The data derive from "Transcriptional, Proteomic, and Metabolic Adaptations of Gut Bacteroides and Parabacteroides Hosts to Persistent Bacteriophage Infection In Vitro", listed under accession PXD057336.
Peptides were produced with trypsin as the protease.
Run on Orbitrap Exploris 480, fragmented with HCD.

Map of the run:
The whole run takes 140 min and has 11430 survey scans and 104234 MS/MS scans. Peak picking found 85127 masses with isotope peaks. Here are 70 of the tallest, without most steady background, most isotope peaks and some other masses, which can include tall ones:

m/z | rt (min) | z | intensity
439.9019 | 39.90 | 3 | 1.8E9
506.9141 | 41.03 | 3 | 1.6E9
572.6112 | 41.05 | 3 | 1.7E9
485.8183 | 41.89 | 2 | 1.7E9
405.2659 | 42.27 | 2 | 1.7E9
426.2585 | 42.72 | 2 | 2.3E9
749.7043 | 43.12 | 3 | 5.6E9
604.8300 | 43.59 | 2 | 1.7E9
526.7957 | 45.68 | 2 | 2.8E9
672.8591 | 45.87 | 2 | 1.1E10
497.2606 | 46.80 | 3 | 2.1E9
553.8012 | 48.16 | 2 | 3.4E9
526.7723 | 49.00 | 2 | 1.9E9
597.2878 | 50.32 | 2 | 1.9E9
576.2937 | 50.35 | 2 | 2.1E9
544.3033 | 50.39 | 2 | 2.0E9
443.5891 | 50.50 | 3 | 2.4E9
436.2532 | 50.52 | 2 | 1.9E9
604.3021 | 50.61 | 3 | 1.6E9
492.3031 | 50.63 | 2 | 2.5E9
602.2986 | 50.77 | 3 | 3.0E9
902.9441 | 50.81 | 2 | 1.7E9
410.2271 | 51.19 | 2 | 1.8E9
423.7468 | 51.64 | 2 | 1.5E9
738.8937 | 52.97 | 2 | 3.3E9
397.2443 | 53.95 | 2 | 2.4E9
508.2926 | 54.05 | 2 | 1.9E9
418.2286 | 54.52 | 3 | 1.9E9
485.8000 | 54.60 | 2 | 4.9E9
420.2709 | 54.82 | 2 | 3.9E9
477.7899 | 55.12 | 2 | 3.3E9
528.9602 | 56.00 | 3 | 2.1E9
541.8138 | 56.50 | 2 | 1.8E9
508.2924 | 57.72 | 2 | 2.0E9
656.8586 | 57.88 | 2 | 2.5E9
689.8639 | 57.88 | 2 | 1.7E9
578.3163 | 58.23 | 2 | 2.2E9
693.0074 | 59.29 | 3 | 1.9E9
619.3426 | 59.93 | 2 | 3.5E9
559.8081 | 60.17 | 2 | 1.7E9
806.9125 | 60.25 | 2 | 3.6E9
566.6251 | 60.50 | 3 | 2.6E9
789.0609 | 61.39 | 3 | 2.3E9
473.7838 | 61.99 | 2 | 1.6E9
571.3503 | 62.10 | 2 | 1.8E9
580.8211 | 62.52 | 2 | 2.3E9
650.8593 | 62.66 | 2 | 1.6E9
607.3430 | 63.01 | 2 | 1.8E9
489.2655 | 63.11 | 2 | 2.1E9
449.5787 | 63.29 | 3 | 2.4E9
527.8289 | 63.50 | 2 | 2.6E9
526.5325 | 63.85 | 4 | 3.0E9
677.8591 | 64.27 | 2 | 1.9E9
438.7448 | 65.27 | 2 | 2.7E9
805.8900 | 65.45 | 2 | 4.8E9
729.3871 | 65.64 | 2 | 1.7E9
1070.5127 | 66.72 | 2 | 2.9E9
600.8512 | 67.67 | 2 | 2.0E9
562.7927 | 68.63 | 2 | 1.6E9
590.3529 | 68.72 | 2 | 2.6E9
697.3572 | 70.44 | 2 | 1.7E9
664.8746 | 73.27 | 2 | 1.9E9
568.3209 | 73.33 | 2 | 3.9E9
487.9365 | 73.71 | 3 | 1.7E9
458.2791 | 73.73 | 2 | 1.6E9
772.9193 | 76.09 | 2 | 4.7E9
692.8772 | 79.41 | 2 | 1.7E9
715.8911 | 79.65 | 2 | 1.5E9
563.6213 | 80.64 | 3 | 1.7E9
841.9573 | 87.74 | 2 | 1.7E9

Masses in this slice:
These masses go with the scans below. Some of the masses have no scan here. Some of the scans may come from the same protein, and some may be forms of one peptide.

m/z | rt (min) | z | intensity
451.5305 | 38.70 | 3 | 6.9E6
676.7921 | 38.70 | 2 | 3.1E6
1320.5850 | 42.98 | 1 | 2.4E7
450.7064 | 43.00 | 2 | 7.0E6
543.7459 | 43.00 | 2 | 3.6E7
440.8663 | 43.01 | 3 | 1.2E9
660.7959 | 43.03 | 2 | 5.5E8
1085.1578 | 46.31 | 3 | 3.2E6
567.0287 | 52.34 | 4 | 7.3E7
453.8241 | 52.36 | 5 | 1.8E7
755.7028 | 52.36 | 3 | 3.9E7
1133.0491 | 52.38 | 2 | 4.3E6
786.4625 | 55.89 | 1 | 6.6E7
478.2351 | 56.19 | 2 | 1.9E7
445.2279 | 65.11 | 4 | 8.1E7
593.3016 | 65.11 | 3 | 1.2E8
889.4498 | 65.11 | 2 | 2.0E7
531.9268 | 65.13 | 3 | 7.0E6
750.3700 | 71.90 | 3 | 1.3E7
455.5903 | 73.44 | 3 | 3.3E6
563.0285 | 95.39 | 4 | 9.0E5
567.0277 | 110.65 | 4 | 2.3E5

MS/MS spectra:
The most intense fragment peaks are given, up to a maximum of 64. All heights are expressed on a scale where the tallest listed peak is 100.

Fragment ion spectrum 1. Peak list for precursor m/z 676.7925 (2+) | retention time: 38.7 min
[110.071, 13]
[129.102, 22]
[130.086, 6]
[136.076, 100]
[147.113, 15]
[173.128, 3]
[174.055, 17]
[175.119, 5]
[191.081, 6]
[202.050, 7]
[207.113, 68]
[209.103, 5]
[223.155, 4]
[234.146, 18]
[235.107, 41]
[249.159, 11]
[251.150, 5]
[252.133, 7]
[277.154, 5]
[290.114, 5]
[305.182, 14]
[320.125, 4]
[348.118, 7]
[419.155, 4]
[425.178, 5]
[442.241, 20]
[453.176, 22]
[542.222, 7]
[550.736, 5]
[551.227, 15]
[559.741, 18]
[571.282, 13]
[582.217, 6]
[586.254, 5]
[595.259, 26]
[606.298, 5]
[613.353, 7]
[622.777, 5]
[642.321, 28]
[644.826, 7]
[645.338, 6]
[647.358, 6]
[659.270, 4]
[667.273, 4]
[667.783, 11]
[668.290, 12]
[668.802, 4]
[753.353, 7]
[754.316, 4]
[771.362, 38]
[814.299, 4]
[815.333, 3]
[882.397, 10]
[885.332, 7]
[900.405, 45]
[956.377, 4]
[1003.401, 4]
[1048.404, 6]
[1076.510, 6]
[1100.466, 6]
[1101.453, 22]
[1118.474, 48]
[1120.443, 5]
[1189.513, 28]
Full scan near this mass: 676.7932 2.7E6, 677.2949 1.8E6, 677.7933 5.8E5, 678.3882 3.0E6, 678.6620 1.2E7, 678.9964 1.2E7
Ions assigned:
136.076 → imm. Y
207.113 → a2
1118.474 → y9
900.405 → y8
235.107 → b2
771.362 → y7
1189.513 → y10
642.321 → y6
595.259 → y10 2+
129.102 → y1-H2O
453.176 → b3
1101.453 → y9-NH3
442.241 → y4
559.741 → y9 2+
234.146 → y2
147.113 → y1
305.182 → y3
110.071 → imm. H
571.282 → y5
668.290 → precursor-H2O 2+ M+1
667.783 → precursor-H2O 2+
882.397 → y8-H2O
753.353 → y7-H2O
348.118 → int W(+31.99)E
130.086 → y1-NH3
1100.466 → y9-H2O
1048.404 → b8
582.217 → b4
290.114 → int AW(+31.99)
550.736 → y9-H2O 2+
209.103 → int HA
425.178 → a3
586.254 → y10-H2O 2+
320.125 → int W(+31.99)E-CO
419.155 → int AW(+31.99)E
Rank 1: YAW(+31.99)EEAEHASK (good, 90%)

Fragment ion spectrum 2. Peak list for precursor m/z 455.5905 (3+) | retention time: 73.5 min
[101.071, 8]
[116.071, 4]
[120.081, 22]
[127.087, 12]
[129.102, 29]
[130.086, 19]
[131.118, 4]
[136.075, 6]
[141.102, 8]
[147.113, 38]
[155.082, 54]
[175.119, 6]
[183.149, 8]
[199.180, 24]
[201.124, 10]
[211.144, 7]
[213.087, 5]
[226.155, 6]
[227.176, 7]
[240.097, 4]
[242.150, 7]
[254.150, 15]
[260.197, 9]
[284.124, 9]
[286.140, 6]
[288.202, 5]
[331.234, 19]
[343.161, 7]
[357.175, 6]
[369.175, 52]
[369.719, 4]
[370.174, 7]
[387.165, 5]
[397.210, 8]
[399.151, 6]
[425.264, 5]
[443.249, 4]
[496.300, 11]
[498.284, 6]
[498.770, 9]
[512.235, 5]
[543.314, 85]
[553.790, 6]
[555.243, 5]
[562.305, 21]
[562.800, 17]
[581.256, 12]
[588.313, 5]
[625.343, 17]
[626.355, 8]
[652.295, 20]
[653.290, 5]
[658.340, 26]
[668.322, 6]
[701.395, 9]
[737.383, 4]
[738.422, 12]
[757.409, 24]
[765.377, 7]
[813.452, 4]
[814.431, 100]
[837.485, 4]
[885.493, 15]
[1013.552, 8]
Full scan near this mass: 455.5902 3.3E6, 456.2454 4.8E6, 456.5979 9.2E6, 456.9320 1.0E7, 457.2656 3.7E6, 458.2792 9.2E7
Ions assigned:
147.113 → y1
129.102 → y1-H2O
562.305 → y10 2+
130.086 → y1-NH3
101.071 → a2
242.150 → b3
553.790 → y10-NH3 2+
136.075 → imm. Y
498.284 → y9 2+
837.485 → y7
Rank 1: GAIQGTSQYIAKK (tentative, 60%)

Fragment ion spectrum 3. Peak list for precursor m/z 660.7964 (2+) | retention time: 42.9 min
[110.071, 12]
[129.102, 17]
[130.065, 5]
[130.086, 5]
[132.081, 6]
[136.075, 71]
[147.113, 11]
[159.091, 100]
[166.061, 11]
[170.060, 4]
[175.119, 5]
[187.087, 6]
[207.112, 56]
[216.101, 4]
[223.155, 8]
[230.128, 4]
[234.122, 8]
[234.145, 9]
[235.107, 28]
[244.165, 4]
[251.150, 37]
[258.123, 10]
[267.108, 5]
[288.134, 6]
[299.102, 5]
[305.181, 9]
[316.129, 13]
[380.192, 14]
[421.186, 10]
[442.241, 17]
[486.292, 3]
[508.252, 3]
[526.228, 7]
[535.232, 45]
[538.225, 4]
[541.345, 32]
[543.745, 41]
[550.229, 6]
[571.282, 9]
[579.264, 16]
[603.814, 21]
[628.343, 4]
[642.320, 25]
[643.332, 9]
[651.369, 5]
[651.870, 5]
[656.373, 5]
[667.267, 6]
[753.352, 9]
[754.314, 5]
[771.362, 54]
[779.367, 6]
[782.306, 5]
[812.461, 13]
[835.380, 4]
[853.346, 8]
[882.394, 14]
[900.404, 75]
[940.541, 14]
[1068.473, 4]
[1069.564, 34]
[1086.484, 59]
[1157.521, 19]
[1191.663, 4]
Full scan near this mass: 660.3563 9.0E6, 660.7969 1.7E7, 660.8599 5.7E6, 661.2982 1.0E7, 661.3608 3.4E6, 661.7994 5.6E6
Relative to scan 1, this peptide measures about 31.99 Da lighter. Shared peaks include scan 1's y1, y2, y3, y4, y5, y6, y7 and y8. Moved by the same mass, divided by the ion's charge: that scan's b3 to 421.186, b4 to 550.229, y9 to 1086.484, y9 2+ to 543.745, y10 to 1157.521.
Ions assigned:
159.091 → imm. W
900.404 → y8
136.075 → imm. Y
1086.484 → y9
207.112 → a2
771.362 → y7
543.745 → y9 2+
235.107 → b2
642.320 → y6
1157.521 → y10
129.102 → y1-H2O
442.241 → y4
579.264 → y10 2+
882.394 → y8-H2O
316.129 → int WE
110.071 → imm. H
147.113 → y1
421.186 → b3
258.123 → int AW
571.282 → y5
234.145 → y2
753.352 → y7-H2O
305.181 → y3
550.229 → b4
288.134 → int WE-CO
130.086 → y1-NH3
267.108 → int EH
230.128 → int AW-CO
1068.473 → y9-H2O
Rank 1: YAWEEAEHASK (firm, 99%)
Probable second peptide in the scan: LHEQGVDPVVAR, charge 2, m/z 660.36; its peaks: y1 175.119, b2 251.150, b3 380.192, b4 508.252, y5 541.345, y6 656.373, b7 779.367, y8 812.461, y10 1069.564

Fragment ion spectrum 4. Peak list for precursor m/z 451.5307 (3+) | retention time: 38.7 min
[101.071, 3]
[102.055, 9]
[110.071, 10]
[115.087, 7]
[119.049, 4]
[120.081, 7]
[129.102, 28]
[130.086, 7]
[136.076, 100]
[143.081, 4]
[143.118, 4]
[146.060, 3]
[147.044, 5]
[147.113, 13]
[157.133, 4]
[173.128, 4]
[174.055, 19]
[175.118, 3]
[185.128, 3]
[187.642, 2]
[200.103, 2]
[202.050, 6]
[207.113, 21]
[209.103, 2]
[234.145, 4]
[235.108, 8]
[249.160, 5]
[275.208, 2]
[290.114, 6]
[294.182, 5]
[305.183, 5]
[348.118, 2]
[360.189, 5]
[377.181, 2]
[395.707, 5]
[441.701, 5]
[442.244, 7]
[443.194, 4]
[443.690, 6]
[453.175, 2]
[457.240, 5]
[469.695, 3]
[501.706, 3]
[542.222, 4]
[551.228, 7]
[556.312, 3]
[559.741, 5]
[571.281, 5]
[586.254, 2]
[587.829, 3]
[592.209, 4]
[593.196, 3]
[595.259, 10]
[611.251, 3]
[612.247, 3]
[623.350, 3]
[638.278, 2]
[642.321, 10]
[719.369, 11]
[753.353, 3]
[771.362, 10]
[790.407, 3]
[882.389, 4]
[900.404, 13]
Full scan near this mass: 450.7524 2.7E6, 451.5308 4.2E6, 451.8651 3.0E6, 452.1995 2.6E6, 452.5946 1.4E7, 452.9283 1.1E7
The same neutral mass as scan 1, at another charge and at about the same time. Recurring here: scan 1's y3, y4, y5, y6, y7, y8, y9 2+ and y10 2+.
Ions assigned:
136.076 → imm. Y
129.102 → y1-H2O
207.113 → a2
147.113 → y1
900.404 → y8
771.362 → y7
642.321 → y6
110.071 → imm. H
595.259 → y10 2+
102.055 → imm. E
235.108 → b2
130.086 → y1-NH3
442.244 → y4
290.114 → int AW(+31.99)
305.183 → y3
571.281 → y5
441.701 → y8-H2O 2+
559.741 → y9 2+
882.389 → y8-H2O
234.145 → y2
753.353 → y7-H2O
453.175 → b3
586.254 → y10-H2O 2+
377.181 → y7-H2O 2+
209.103 → int HA
348.118 → int W(+31.99)E
Rank 1: YAW(+31.99)EEAEHASK (good, 90%)

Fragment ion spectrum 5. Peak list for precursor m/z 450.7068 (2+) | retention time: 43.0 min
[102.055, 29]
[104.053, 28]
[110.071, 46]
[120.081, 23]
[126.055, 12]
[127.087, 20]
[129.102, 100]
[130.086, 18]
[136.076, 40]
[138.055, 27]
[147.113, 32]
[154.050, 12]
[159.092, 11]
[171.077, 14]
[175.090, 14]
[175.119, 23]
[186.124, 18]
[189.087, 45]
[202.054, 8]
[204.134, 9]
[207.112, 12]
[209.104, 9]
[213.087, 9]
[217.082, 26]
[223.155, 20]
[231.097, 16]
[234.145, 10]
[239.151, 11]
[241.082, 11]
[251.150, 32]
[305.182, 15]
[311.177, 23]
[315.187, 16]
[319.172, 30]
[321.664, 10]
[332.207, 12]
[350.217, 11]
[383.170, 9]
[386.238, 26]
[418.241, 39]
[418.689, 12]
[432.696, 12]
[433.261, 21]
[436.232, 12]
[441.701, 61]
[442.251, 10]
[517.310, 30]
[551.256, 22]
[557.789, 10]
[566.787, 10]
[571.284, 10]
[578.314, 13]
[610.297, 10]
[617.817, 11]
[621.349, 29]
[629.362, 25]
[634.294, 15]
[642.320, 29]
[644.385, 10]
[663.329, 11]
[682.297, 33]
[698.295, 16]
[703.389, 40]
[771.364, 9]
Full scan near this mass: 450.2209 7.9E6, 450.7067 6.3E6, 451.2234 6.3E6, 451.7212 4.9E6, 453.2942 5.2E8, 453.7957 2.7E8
Compared with scan 3, this peptide measures about 420.18 Da lighter. The two peak together, so the shorter may have broken off the longer in the ion source. The peaks in common include scan 3's y1, y2, y3, y5, y6 and y7.
Ions assigned:
129.102 → y1-H2O
441.701 → precursor-H2O 2+
110.071 → imm. H
147.113 → y1
102.055 → a1
642.320 → y6
130.086 → y1-NH3
231.097 → a2
305.182 → y3
241.082 → b2-H2O
571.284 → y5
321.664 → y6 2+
234.145 → y2
771.364 → y7
Rank 1: EEAEHASK (good, 90%)

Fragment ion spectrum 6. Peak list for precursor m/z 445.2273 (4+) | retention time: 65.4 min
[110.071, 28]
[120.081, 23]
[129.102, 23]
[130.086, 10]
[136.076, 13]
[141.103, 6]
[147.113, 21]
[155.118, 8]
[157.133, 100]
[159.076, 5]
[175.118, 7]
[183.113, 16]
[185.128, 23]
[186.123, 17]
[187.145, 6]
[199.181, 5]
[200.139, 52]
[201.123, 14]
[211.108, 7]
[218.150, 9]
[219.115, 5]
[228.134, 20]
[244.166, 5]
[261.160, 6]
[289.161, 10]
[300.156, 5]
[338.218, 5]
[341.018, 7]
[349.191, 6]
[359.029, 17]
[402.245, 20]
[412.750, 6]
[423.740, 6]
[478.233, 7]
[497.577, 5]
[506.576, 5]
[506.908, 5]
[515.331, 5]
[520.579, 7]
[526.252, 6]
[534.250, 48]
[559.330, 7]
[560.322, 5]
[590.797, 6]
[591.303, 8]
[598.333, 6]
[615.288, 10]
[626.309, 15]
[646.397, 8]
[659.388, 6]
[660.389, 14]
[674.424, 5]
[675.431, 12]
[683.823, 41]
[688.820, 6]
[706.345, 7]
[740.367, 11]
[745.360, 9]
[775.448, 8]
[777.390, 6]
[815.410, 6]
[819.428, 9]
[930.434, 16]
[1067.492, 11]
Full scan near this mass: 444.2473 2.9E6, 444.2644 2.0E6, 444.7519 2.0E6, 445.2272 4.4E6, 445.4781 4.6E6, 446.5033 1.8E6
Ions assigned:
157.133 → a2
200.139 → y2-H2O
534.250 → y9 2+
683.823 → y12 2+
110.071 → imm. H
129.102 → y1-H2O
185.128 → b2
147.113 → y1
228.134 → int LN
930.434 → y8
626.309 → y11 2+
201.123 → y2-NH3
740.367 → y13 2+
1067.492 → y9
130.086 → y1-NH3
615.288 → y5
218.150 → y2
591.303 → y10 2+ M+1
478.233 → y4
706.345 → b13-H2O 2+
590.797 → y10 2+
815.410 → y7
349.191 → y3
300.156 → int LDA
Rank 1: ALNLDAIHDTVHEMAK (firm, 99%)

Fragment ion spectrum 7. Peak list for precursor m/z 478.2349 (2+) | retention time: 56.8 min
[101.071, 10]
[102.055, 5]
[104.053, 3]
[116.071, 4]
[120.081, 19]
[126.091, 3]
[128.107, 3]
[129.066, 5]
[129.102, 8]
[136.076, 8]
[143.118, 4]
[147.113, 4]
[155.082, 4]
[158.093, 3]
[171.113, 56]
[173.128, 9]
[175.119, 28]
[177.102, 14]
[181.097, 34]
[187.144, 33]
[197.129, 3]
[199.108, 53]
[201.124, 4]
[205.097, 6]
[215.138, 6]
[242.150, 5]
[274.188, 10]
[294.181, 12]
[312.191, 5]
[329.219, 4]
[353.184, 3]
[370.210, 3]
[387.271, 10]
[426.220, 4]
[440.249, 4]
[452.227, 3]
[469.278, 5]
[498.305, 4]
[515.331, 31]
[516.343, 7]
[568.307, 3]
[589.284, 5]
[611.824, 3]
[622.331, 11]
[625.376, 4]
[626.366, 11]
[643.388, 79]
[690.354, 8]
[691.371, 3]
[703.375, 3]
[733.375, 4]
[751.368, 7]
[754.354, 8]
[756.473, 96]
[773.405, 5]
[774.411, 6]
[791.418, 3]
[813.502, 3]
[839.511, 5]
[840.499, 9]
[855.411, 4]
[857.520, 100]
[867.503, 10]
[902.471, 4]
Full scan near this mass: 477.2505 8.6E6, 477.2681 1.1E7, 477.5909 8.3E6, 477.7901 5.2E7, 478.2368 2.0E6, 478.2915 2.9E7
Ions assigned:
175.119 → y1
120.081 → imm. F
177.102 → a2
622.331 → y5
136.076 → imm. Y
751.368 → y6
205.097 → b2
102.055 → imm. E
452.227 → y3
158.093 → y1-NH3
Rank 1: GFEGLYNR (good, 90%)
Probable second peptide in the scan: PTIQQLVR, charge 2, m/z 477.79; its peaks: b2 199.108, y2 274.188, b3 312.191, y3 387.271, b4 440.249, y4 515.331, b5 568.307, y5 643.388, y6 756.473, y7 857.520

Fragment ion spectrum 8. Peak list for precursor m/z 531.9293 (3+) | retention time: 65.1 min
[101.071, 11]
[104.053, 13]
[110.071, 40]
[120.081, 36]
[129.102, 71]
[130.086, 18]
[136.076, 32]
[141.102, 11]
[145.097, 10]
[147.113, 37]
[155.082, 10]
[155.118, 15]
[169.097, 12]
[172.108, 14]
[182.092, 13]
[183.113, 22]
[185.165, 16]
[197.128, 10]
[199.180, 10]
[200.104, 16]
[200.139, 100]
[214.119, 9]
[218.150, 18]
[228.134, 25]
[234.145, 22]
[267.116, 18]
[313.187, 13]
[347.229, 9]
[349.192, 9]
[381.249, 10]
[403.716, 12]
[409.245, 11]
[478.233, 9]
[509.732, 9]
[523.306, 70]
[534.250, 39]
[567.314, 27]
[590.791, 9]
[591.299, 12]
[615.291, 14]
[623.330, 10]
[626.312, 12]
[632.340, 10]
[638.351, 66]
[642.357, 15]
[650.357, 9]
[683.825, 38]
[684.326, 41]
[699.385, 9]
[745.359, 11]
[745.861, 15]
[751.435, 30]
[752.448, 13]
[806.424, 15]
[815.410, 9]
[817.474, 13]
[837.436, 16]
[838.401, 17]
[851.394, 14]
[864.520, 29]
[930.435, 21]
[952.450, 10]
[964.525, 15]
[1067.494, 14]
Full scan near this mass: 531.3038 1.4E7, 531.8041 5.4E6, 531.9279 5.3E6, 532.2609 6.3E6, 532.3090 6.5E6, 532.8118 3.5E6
Against scan 6, the neutral mass is about 184.11 Da lighter. The two peak together, so the shorter may have broken off the longer in the ion source. The peaks in common include that scan's y5, y7, y8, y9, y9 2+, y10 2+, y11 2+ and y12 2+.
Ions assigned:
200.139 → a2
129.102 → y1-H2O
684.326 → y12 2+ M+1
110.071 → imm. H
534.250 → y9 2+
683.825 → y12 2+
147.113 → y1
228.134 → b2
930.435 → y8
218.150 → y2
130.086 → y1-NH3
1067.494 → y9
615.291 → y5
104.053 → imm. M
626.312 → y11 2+
349.192 → y3
815.410 → y7
478.233 → y4
590.791 → y10 2+
Rank 1: NLDAIHDTVHEMAK (firm, 99%)

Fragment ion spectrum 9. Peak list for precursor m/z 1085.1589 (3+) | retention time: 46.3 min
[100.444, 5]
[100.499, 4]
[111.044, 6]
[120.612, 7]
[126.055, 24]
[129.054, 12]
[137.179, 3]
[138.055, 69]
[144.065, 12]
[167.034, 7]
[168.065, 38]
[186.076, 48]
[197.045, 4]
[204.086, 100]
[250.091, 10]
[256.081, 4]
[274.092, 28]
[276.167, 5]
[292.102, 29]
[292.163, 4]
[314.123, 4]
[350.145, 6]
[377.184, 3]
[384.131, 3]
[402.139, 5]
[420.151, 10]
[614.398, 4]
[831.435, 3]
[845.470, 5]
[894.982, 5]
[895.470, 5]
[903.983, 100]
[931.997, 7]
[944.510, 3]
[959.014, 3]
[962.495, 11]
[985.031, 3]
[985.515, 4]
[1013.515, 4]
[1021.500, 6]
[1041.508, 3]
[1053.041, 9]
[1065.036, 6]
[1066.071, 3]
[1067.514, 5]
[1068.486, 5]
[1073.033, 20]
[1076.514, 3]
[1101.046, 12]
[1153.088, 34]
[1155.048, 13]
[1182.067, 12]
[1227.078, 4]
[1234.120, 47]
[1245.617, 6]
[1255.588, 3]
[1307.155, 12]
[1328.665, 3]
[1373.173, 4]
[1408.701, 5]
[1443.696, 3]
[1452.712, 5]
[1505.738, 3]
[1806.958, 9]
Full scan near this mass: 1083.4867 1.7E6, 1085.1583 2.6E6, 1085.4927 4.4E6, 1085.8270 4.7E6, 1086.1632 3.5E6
Ions assigned: no ion series assigned
Rank 1: unidentified

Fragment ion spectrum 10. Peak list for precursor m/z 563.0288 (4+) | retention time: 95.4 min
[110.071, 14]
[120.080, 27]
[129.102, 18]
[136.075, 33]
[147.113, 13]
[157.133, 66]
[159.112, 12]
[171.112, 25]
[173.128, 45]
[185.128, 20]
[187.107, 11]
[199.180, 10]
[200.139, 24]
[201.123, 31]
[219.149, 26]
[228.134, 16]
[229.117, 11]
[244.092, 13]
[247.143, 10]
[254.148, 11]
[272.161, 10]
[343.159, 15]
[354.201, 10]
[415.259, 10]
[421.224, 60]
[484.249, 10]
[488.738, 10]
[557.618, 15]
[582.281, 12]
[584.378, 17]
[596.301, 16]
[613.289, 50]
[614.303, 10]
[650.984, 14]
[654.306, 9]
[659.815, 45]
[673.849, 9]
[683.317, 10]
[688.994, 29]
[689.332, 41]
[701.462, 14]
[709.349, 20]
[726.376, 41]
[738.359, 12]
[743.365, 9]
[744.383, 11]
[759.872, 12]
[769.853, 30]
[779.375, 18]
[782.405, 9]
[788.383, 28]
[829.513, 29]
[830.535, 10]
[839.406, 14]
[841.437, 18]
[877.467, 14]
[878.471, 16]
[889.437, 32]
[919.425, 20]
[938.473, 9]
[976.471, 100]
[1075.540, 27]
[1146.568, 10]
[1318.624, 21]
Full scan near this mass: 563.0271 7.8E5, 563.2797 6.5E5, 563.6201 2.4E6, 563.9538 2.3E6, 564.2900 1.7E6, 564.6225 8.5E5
Against scan 6, this peptide measures about 471.21 Da heavier. The peaks in common include scan 6's b2. Moved by the same mass, divided by the ion's charge: scan 6's y9 2+ to 769.853 (y13 2+ here), y12 2+ to 919.425 (y16 2+ here).
Ions assigned:
157.133 → a2
613.289 → y16 3+
689.332 → y18 3+ M+1
769.853 → y13 2+
688.994 → y18 3+
919.425 → y16 2+
185.128 → b2
650.984 → y17 3+
110.071 → imm. H
1146.568 → b11-NH3
Rank 1: ALNLDAIHDTVHEMAKDEAR (tentative, 60%)
Probable second peptide in the scan: IGTVGDAVSYIEEHAK, charge 3, m/z 563.62; its peaks: y1 147.113, b2 171.112, b3 272.161, y4 484.249, y6 726.376, y7 889.437, y8 976.471, y9 1075.540, y12 1318.624

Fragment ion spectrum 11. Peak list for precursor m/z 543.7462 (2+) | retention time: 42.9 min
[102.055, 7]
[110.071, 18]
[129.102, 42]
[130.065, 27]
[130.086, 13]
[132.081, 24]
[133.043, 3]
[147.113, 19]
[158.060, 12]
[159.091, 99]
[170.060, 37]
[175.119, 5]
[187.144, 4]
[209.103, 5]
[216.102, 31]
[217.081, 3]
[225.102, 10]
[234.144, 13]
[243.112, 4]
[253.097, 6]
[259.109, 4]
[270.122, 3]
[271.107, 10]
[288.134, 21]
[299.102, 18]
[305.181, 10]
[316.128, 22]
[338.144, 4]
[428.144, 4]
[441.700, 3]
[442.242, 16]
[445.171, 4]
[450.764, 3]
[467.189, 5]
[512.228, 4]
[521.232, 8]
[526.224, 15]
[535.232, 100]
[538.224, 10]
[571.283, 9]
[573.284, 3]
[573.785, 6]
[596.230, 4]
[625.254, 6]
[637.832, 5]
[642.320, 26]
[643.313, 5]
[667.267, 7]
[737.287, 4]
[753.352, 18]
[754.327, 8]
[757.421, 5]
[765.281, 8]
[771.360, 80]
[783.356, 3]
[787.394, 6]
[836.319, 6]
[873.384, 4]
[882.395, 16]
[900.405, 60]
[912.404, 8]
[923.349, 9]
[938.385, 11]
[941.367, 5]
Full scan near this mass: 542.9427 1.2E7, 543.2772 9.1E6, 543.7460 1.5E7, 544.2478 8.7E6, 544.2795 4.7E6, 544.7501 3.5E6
Against scan 5, this peptide measures about 186.08 Da heavier. The two peak together, so the shorter may have broken off the longer in the ion source. Shared peaks include that scan's y1, y2, y3, y5, y6 and y7.
Ions assigned:
535.232 → precursor-NH3 2+
159.091 → imm. W
771.360 → y7
900.405 → y8
129.102 → y1-H2O
642.320 → y6
316.128 → b2
288.134 → a2
147.113 → y1
753.352 → y7-H2O
110.071 → imm. H
882.395 → y8-H2O
442.242 → y4
130.086 → y1-NH3
234.144 → y2
305.181 → y3
571.283 → y5
102.055 → imm. E
467.189 → int EAEH
209.103 → int HA
338.144 → int AEH
445.171 → b3
441.700 → y8-H2O 2+
Rank 1: WEEAEHASK (firm, 99%)

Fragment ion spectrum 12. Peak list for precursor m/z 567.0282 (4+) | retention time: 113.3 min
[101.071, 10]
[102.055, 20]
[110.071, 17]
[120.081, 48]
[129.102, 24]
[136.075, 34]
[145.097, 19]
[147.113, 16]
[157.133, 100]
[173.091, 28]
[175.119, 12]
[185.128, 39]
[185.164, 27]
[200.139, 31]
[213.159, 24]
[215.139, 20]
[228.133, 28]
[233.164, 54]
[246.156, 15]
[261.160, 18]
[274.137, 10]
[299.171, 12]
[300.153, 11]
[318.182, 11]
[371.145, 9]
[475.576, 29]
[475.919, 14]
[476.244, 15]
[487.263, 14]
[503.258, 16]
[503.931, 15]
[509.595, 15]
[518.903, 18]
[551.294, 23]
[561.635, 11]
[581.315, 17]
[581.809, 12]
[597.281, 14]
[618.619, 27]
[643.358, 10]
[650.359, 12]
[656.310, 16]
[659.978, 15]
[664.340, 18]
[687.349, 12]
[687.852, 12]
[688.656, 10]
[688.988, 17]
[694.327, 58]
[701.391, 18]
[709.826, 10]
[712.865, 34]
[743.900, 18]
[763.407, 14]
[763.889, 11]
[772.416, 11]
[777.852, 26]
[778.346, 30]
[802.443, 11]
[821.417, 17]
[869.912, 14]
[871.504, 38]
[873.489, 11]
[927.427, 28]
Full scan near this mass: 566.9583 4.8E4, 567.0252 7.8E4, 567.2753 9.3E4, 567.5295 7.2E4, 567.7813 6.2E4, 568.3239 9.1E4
Relative to scan 6, this peptide measures about 487.20 Da heavier. Recurring here: that scan's b2. Moved by the same mass, divided by the ion's charge: that scan's y9 2+ to 777.852 (y13 2+ here), y11 2+ to 869.912 (y15 2+ here), y12 2+ to 927.427 (y16 2+ here).
Ions assigned:
157.133 → a2
694.327 → y18 3+
185.128 → b2
927.427 → y16 2+
618.619 → y16 3+
777.852 → y13 2+
102.055 → imm. E
518.903 → y13 3+
110.071 → imm. H
656.310 → y17 3+
246.156 → y2
869.912 → y15 2+
175.119 → y1
299.171 → b3
300.153 → int LDA
Rank 1: ALNLDAIHDTVHEM(+15.99)AKDEAR (good, 90%)

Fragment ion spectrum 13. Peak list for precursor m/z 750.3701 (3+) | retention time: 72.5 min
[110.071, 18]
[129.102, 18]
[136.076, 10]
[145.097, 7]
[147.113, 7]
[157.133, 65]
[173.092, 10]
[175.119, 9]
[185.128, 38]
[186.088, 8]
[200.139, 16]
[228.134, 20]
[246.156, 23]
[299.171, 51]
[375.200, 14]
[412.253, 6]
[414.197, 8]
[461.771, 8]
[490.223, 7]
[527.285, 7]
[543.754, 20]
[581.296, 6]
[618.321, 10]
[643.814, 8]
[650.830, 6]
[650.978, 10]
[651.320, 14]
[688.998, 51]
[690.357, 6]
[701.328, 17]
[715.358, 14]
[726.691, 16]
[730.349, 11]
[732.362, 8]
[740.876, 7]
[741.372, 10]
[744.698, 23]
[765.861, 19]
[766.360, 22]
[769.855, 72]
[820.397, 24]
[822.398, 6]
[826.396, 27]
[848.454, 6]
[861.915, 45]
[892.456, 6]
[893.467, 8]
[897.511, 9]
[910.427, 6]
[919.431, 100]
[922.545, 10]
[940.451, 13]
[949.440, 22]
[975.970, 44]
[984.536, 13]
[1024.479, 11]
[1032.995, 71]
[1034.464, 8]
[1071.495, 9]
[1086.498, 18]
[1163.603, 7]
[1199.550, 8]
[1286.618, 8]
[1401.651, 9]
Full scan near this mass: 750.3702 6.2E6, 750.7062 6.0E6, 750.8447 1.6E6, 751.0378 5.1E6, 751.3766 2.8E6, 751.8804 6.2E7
Against scan 12, the neutral mass is about 16.00 Da lighter. Recurring here: that scan's b2, b3, y1 and y2. Moved by the same mass, divided by the ion's charge: that scan's y13 2+ to 769.855, y15 2+ to 861.915, y16 2+ to 919.431, y17 3+ to 650.978, y18 3+ to 688.998.
Ions assigned:
919.431 → y16 2+
769.855 → y13 2+
1032.995 → y18 2+
157.133 → a2
299.171 → b3
688.998 → y18 3+
861.915 → y15 2+
975.970 → y17 2+
185.128 → b2
826.396 → y14 2+
820.397 → y7
744.698 → precursor-NH3 3+
246.156 → y2
949.440 → y8
228.134 → int LN
543.754 → y9 2+
110.071 → imm. H
1086.498 → y9
701.328 → y12 2+
200.139 → int AK
726.691 → y19 3+
375.200 → y3
715.358 → b13 2+
1024.479 → y18-NH3 2+
650.978 → y17 3+
618.321 → y5
175.119 → y1
1401.651 → y12
1286.618 → y11
643.814 → y11 2+
414.197 → int NLDA
1163.603 → b11
527.285 → b5
490.223 → y4
848.454 → b8
910.427 → y16-H2O 2+
650.830 → b12 2+
581.296 → b6-NH3
412.253 → b4
Rank 1: ALNLDAIHDTVHEMAKDEAR (firm, 99%)

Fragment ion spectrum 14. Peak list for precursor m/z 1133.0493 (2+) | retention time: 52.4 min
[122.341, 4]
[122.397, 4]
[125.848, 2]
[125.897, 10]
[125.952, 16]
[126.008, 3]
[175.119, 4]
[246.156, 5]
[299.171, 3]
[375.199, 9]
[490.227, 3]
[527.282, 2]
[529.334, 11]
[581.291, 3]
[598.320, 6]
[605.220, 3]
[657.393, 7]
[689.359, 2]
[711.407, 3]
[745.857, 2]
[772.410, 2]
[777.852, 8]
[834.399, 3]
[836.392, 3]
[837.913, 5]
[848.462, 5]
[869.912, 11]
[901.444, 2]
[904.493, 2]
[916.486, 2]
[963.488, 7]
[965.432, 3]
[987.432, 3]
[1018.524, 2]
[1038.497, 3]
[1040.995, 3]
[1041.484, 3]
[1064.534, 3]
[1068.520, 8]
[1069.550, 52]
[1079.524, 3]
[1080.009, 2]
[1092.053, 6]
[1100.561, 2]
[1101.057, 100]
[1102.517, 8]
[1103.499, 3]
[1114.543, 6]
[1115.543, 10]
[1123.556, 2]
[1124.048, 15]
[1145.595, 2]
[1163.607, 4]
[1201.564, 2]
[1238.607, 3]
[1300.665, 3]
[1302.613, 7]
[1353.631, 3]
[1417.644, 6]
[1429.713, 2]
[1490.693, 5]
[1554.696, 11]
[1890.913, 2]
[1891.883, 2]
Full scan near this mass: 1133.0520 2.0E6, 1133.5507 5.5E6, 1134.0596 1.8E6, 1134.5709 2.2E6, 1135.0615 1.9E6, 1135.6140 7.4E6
Same neutral mass as scan 12, at another charge, but 61 min earlier. Recurring here: that scan's b3, y1, y2, y13 2+ and y15 2+.
Ions assigned:
1101.057 → precursor-CH4SO 2+
1124.048 → precursor-H2O 2+
869.912 → y15 2+
1554.696 → y13
375.199 → y3
777.852 → y13 2+
963.488 → b9
1302.613 → y11
598.320 → b6
1417.644 → y12
848.462 → b8
1490.693 → y13-CH4SO
246.156 → y2
837.913 → y15-CH4SO 2+
1163.607 → b11
175.119 → y1
711.407 → b7
834.399 → y14 2+
299.171 → b3
1353.631 → y12-CH4SO
965.432 → y8
1064.534 → b10
1038.497 → y9-CH4SO
1040.995 → y18 2+
581.291 → b6-NH3
1300.665 → b12
1238.607 → y11-CH4SO
490.227 → y4
836.392 → y7
1429.713 → b13
745.857 → y13-CH4SO 2+
527.282 → b5
1145.595 → b11-H2O
689.359 → y6
1201.564 → y10
1890.913 → b17
901.444 → y8-CH4SO
Rank 1: ALNLDAIHDTVHEM(+15.99)AKDEAR (firm, 99%)

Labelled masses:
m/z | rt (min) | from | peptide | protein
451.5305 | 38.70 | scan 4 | YAW(+31.99)EEAEHASK | NADH peroxidase (A0A139LS77)
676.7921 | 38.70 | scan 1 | YAW(+31.99)EEAEHASK | NADH peroxidase (A0A139LS77)
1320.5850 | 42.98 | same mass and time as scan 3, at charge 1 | YAWEEAEHASK | NADH peroxidase (A0A139LS77)
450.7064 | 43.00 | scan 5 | EEAEHASK | NADH peroxidase (A0A139LS77)
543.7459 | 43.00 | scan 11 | WEEAEHASK | NADH peroxidase (A0A139LS77)
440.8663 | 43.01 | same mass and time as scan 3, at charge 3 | YAWEEAEHASK | NADH peroxidase (A0A139LS77)
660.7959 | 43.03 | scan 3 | YAWEEAEHASK | NADH peroxidase (A0A139LS77)
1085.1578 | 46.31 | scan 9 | no label | -
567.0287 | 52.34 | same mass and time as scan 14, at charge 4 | ALNLDAIHDTVHEM(+15.99)AKDEAR | NADH peroxidase (A0A139LS77)
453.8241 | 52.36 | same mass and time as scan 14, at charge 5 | ALNLDAIHDTVHEM(+15.99)AKDEAR | NADH peroxidase (A0A139LS77)
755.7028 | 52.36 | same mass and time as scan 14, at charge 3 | ALNLDAIHDTVHEM(+15.99)AKDEAR | NADH peroxidase (A0A139LS77)
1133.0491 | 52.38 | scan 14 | ALNLDAIHDTVHEM(+15.99)AKDEAR | NADH peroxidase (A0A139LS77)
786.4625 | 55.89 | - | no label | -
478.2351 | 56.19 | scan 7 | GFEGLYNR | NADH peroxidase (A0A139LS77)
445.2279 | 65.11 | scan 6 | ALNLDAIHDTVHEMAK | NADH peroxidase (A0A139LS77)
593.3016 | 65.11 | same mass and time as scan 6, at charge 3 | ALNLDAIHDTVHEMAK | NADH peroxidase (A0A139LS77)
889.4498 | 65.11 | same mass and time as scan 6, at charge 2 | ALNLDAIHDTVHEMAK | NADH peroxidase (A0A139LS77)
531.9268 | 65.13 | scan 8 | NLDAIHDTVHEMAK | NADH peroxidase (A0A139LS77)
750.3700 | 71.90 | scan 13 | ALNLDAIHDTVHEMAKDEAR | NADH peroxidase (A0A139LS77)
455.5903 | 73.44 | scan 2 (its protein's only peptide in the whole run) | GAIQGTSQYIAKK (uncertain) | traM, if the peptide is right (rests on one peptide)
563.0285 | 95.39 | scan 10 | ALNLDAIHDTVHEMAKDEAR (uncertain) | NADH peroxidase (A0A139LS77), if the peptide is right
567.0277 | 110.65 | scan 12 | ALNLDAIHDTVHEM(+15.99)AKDEAR | NADH peroxidase (A0A139LS77)

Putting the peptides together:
- Scans 1, 3, 4, 5, 6, 7, 8, 11, 12, 13 and 14: 7 peptides of NADH peroxidase (DW712_01635, A0A139LS77, Bacteroides intestinalis). These scans cover residues 102-112, 151-170 and 174-181 of its 185 residues. Scan 10 may belong here too.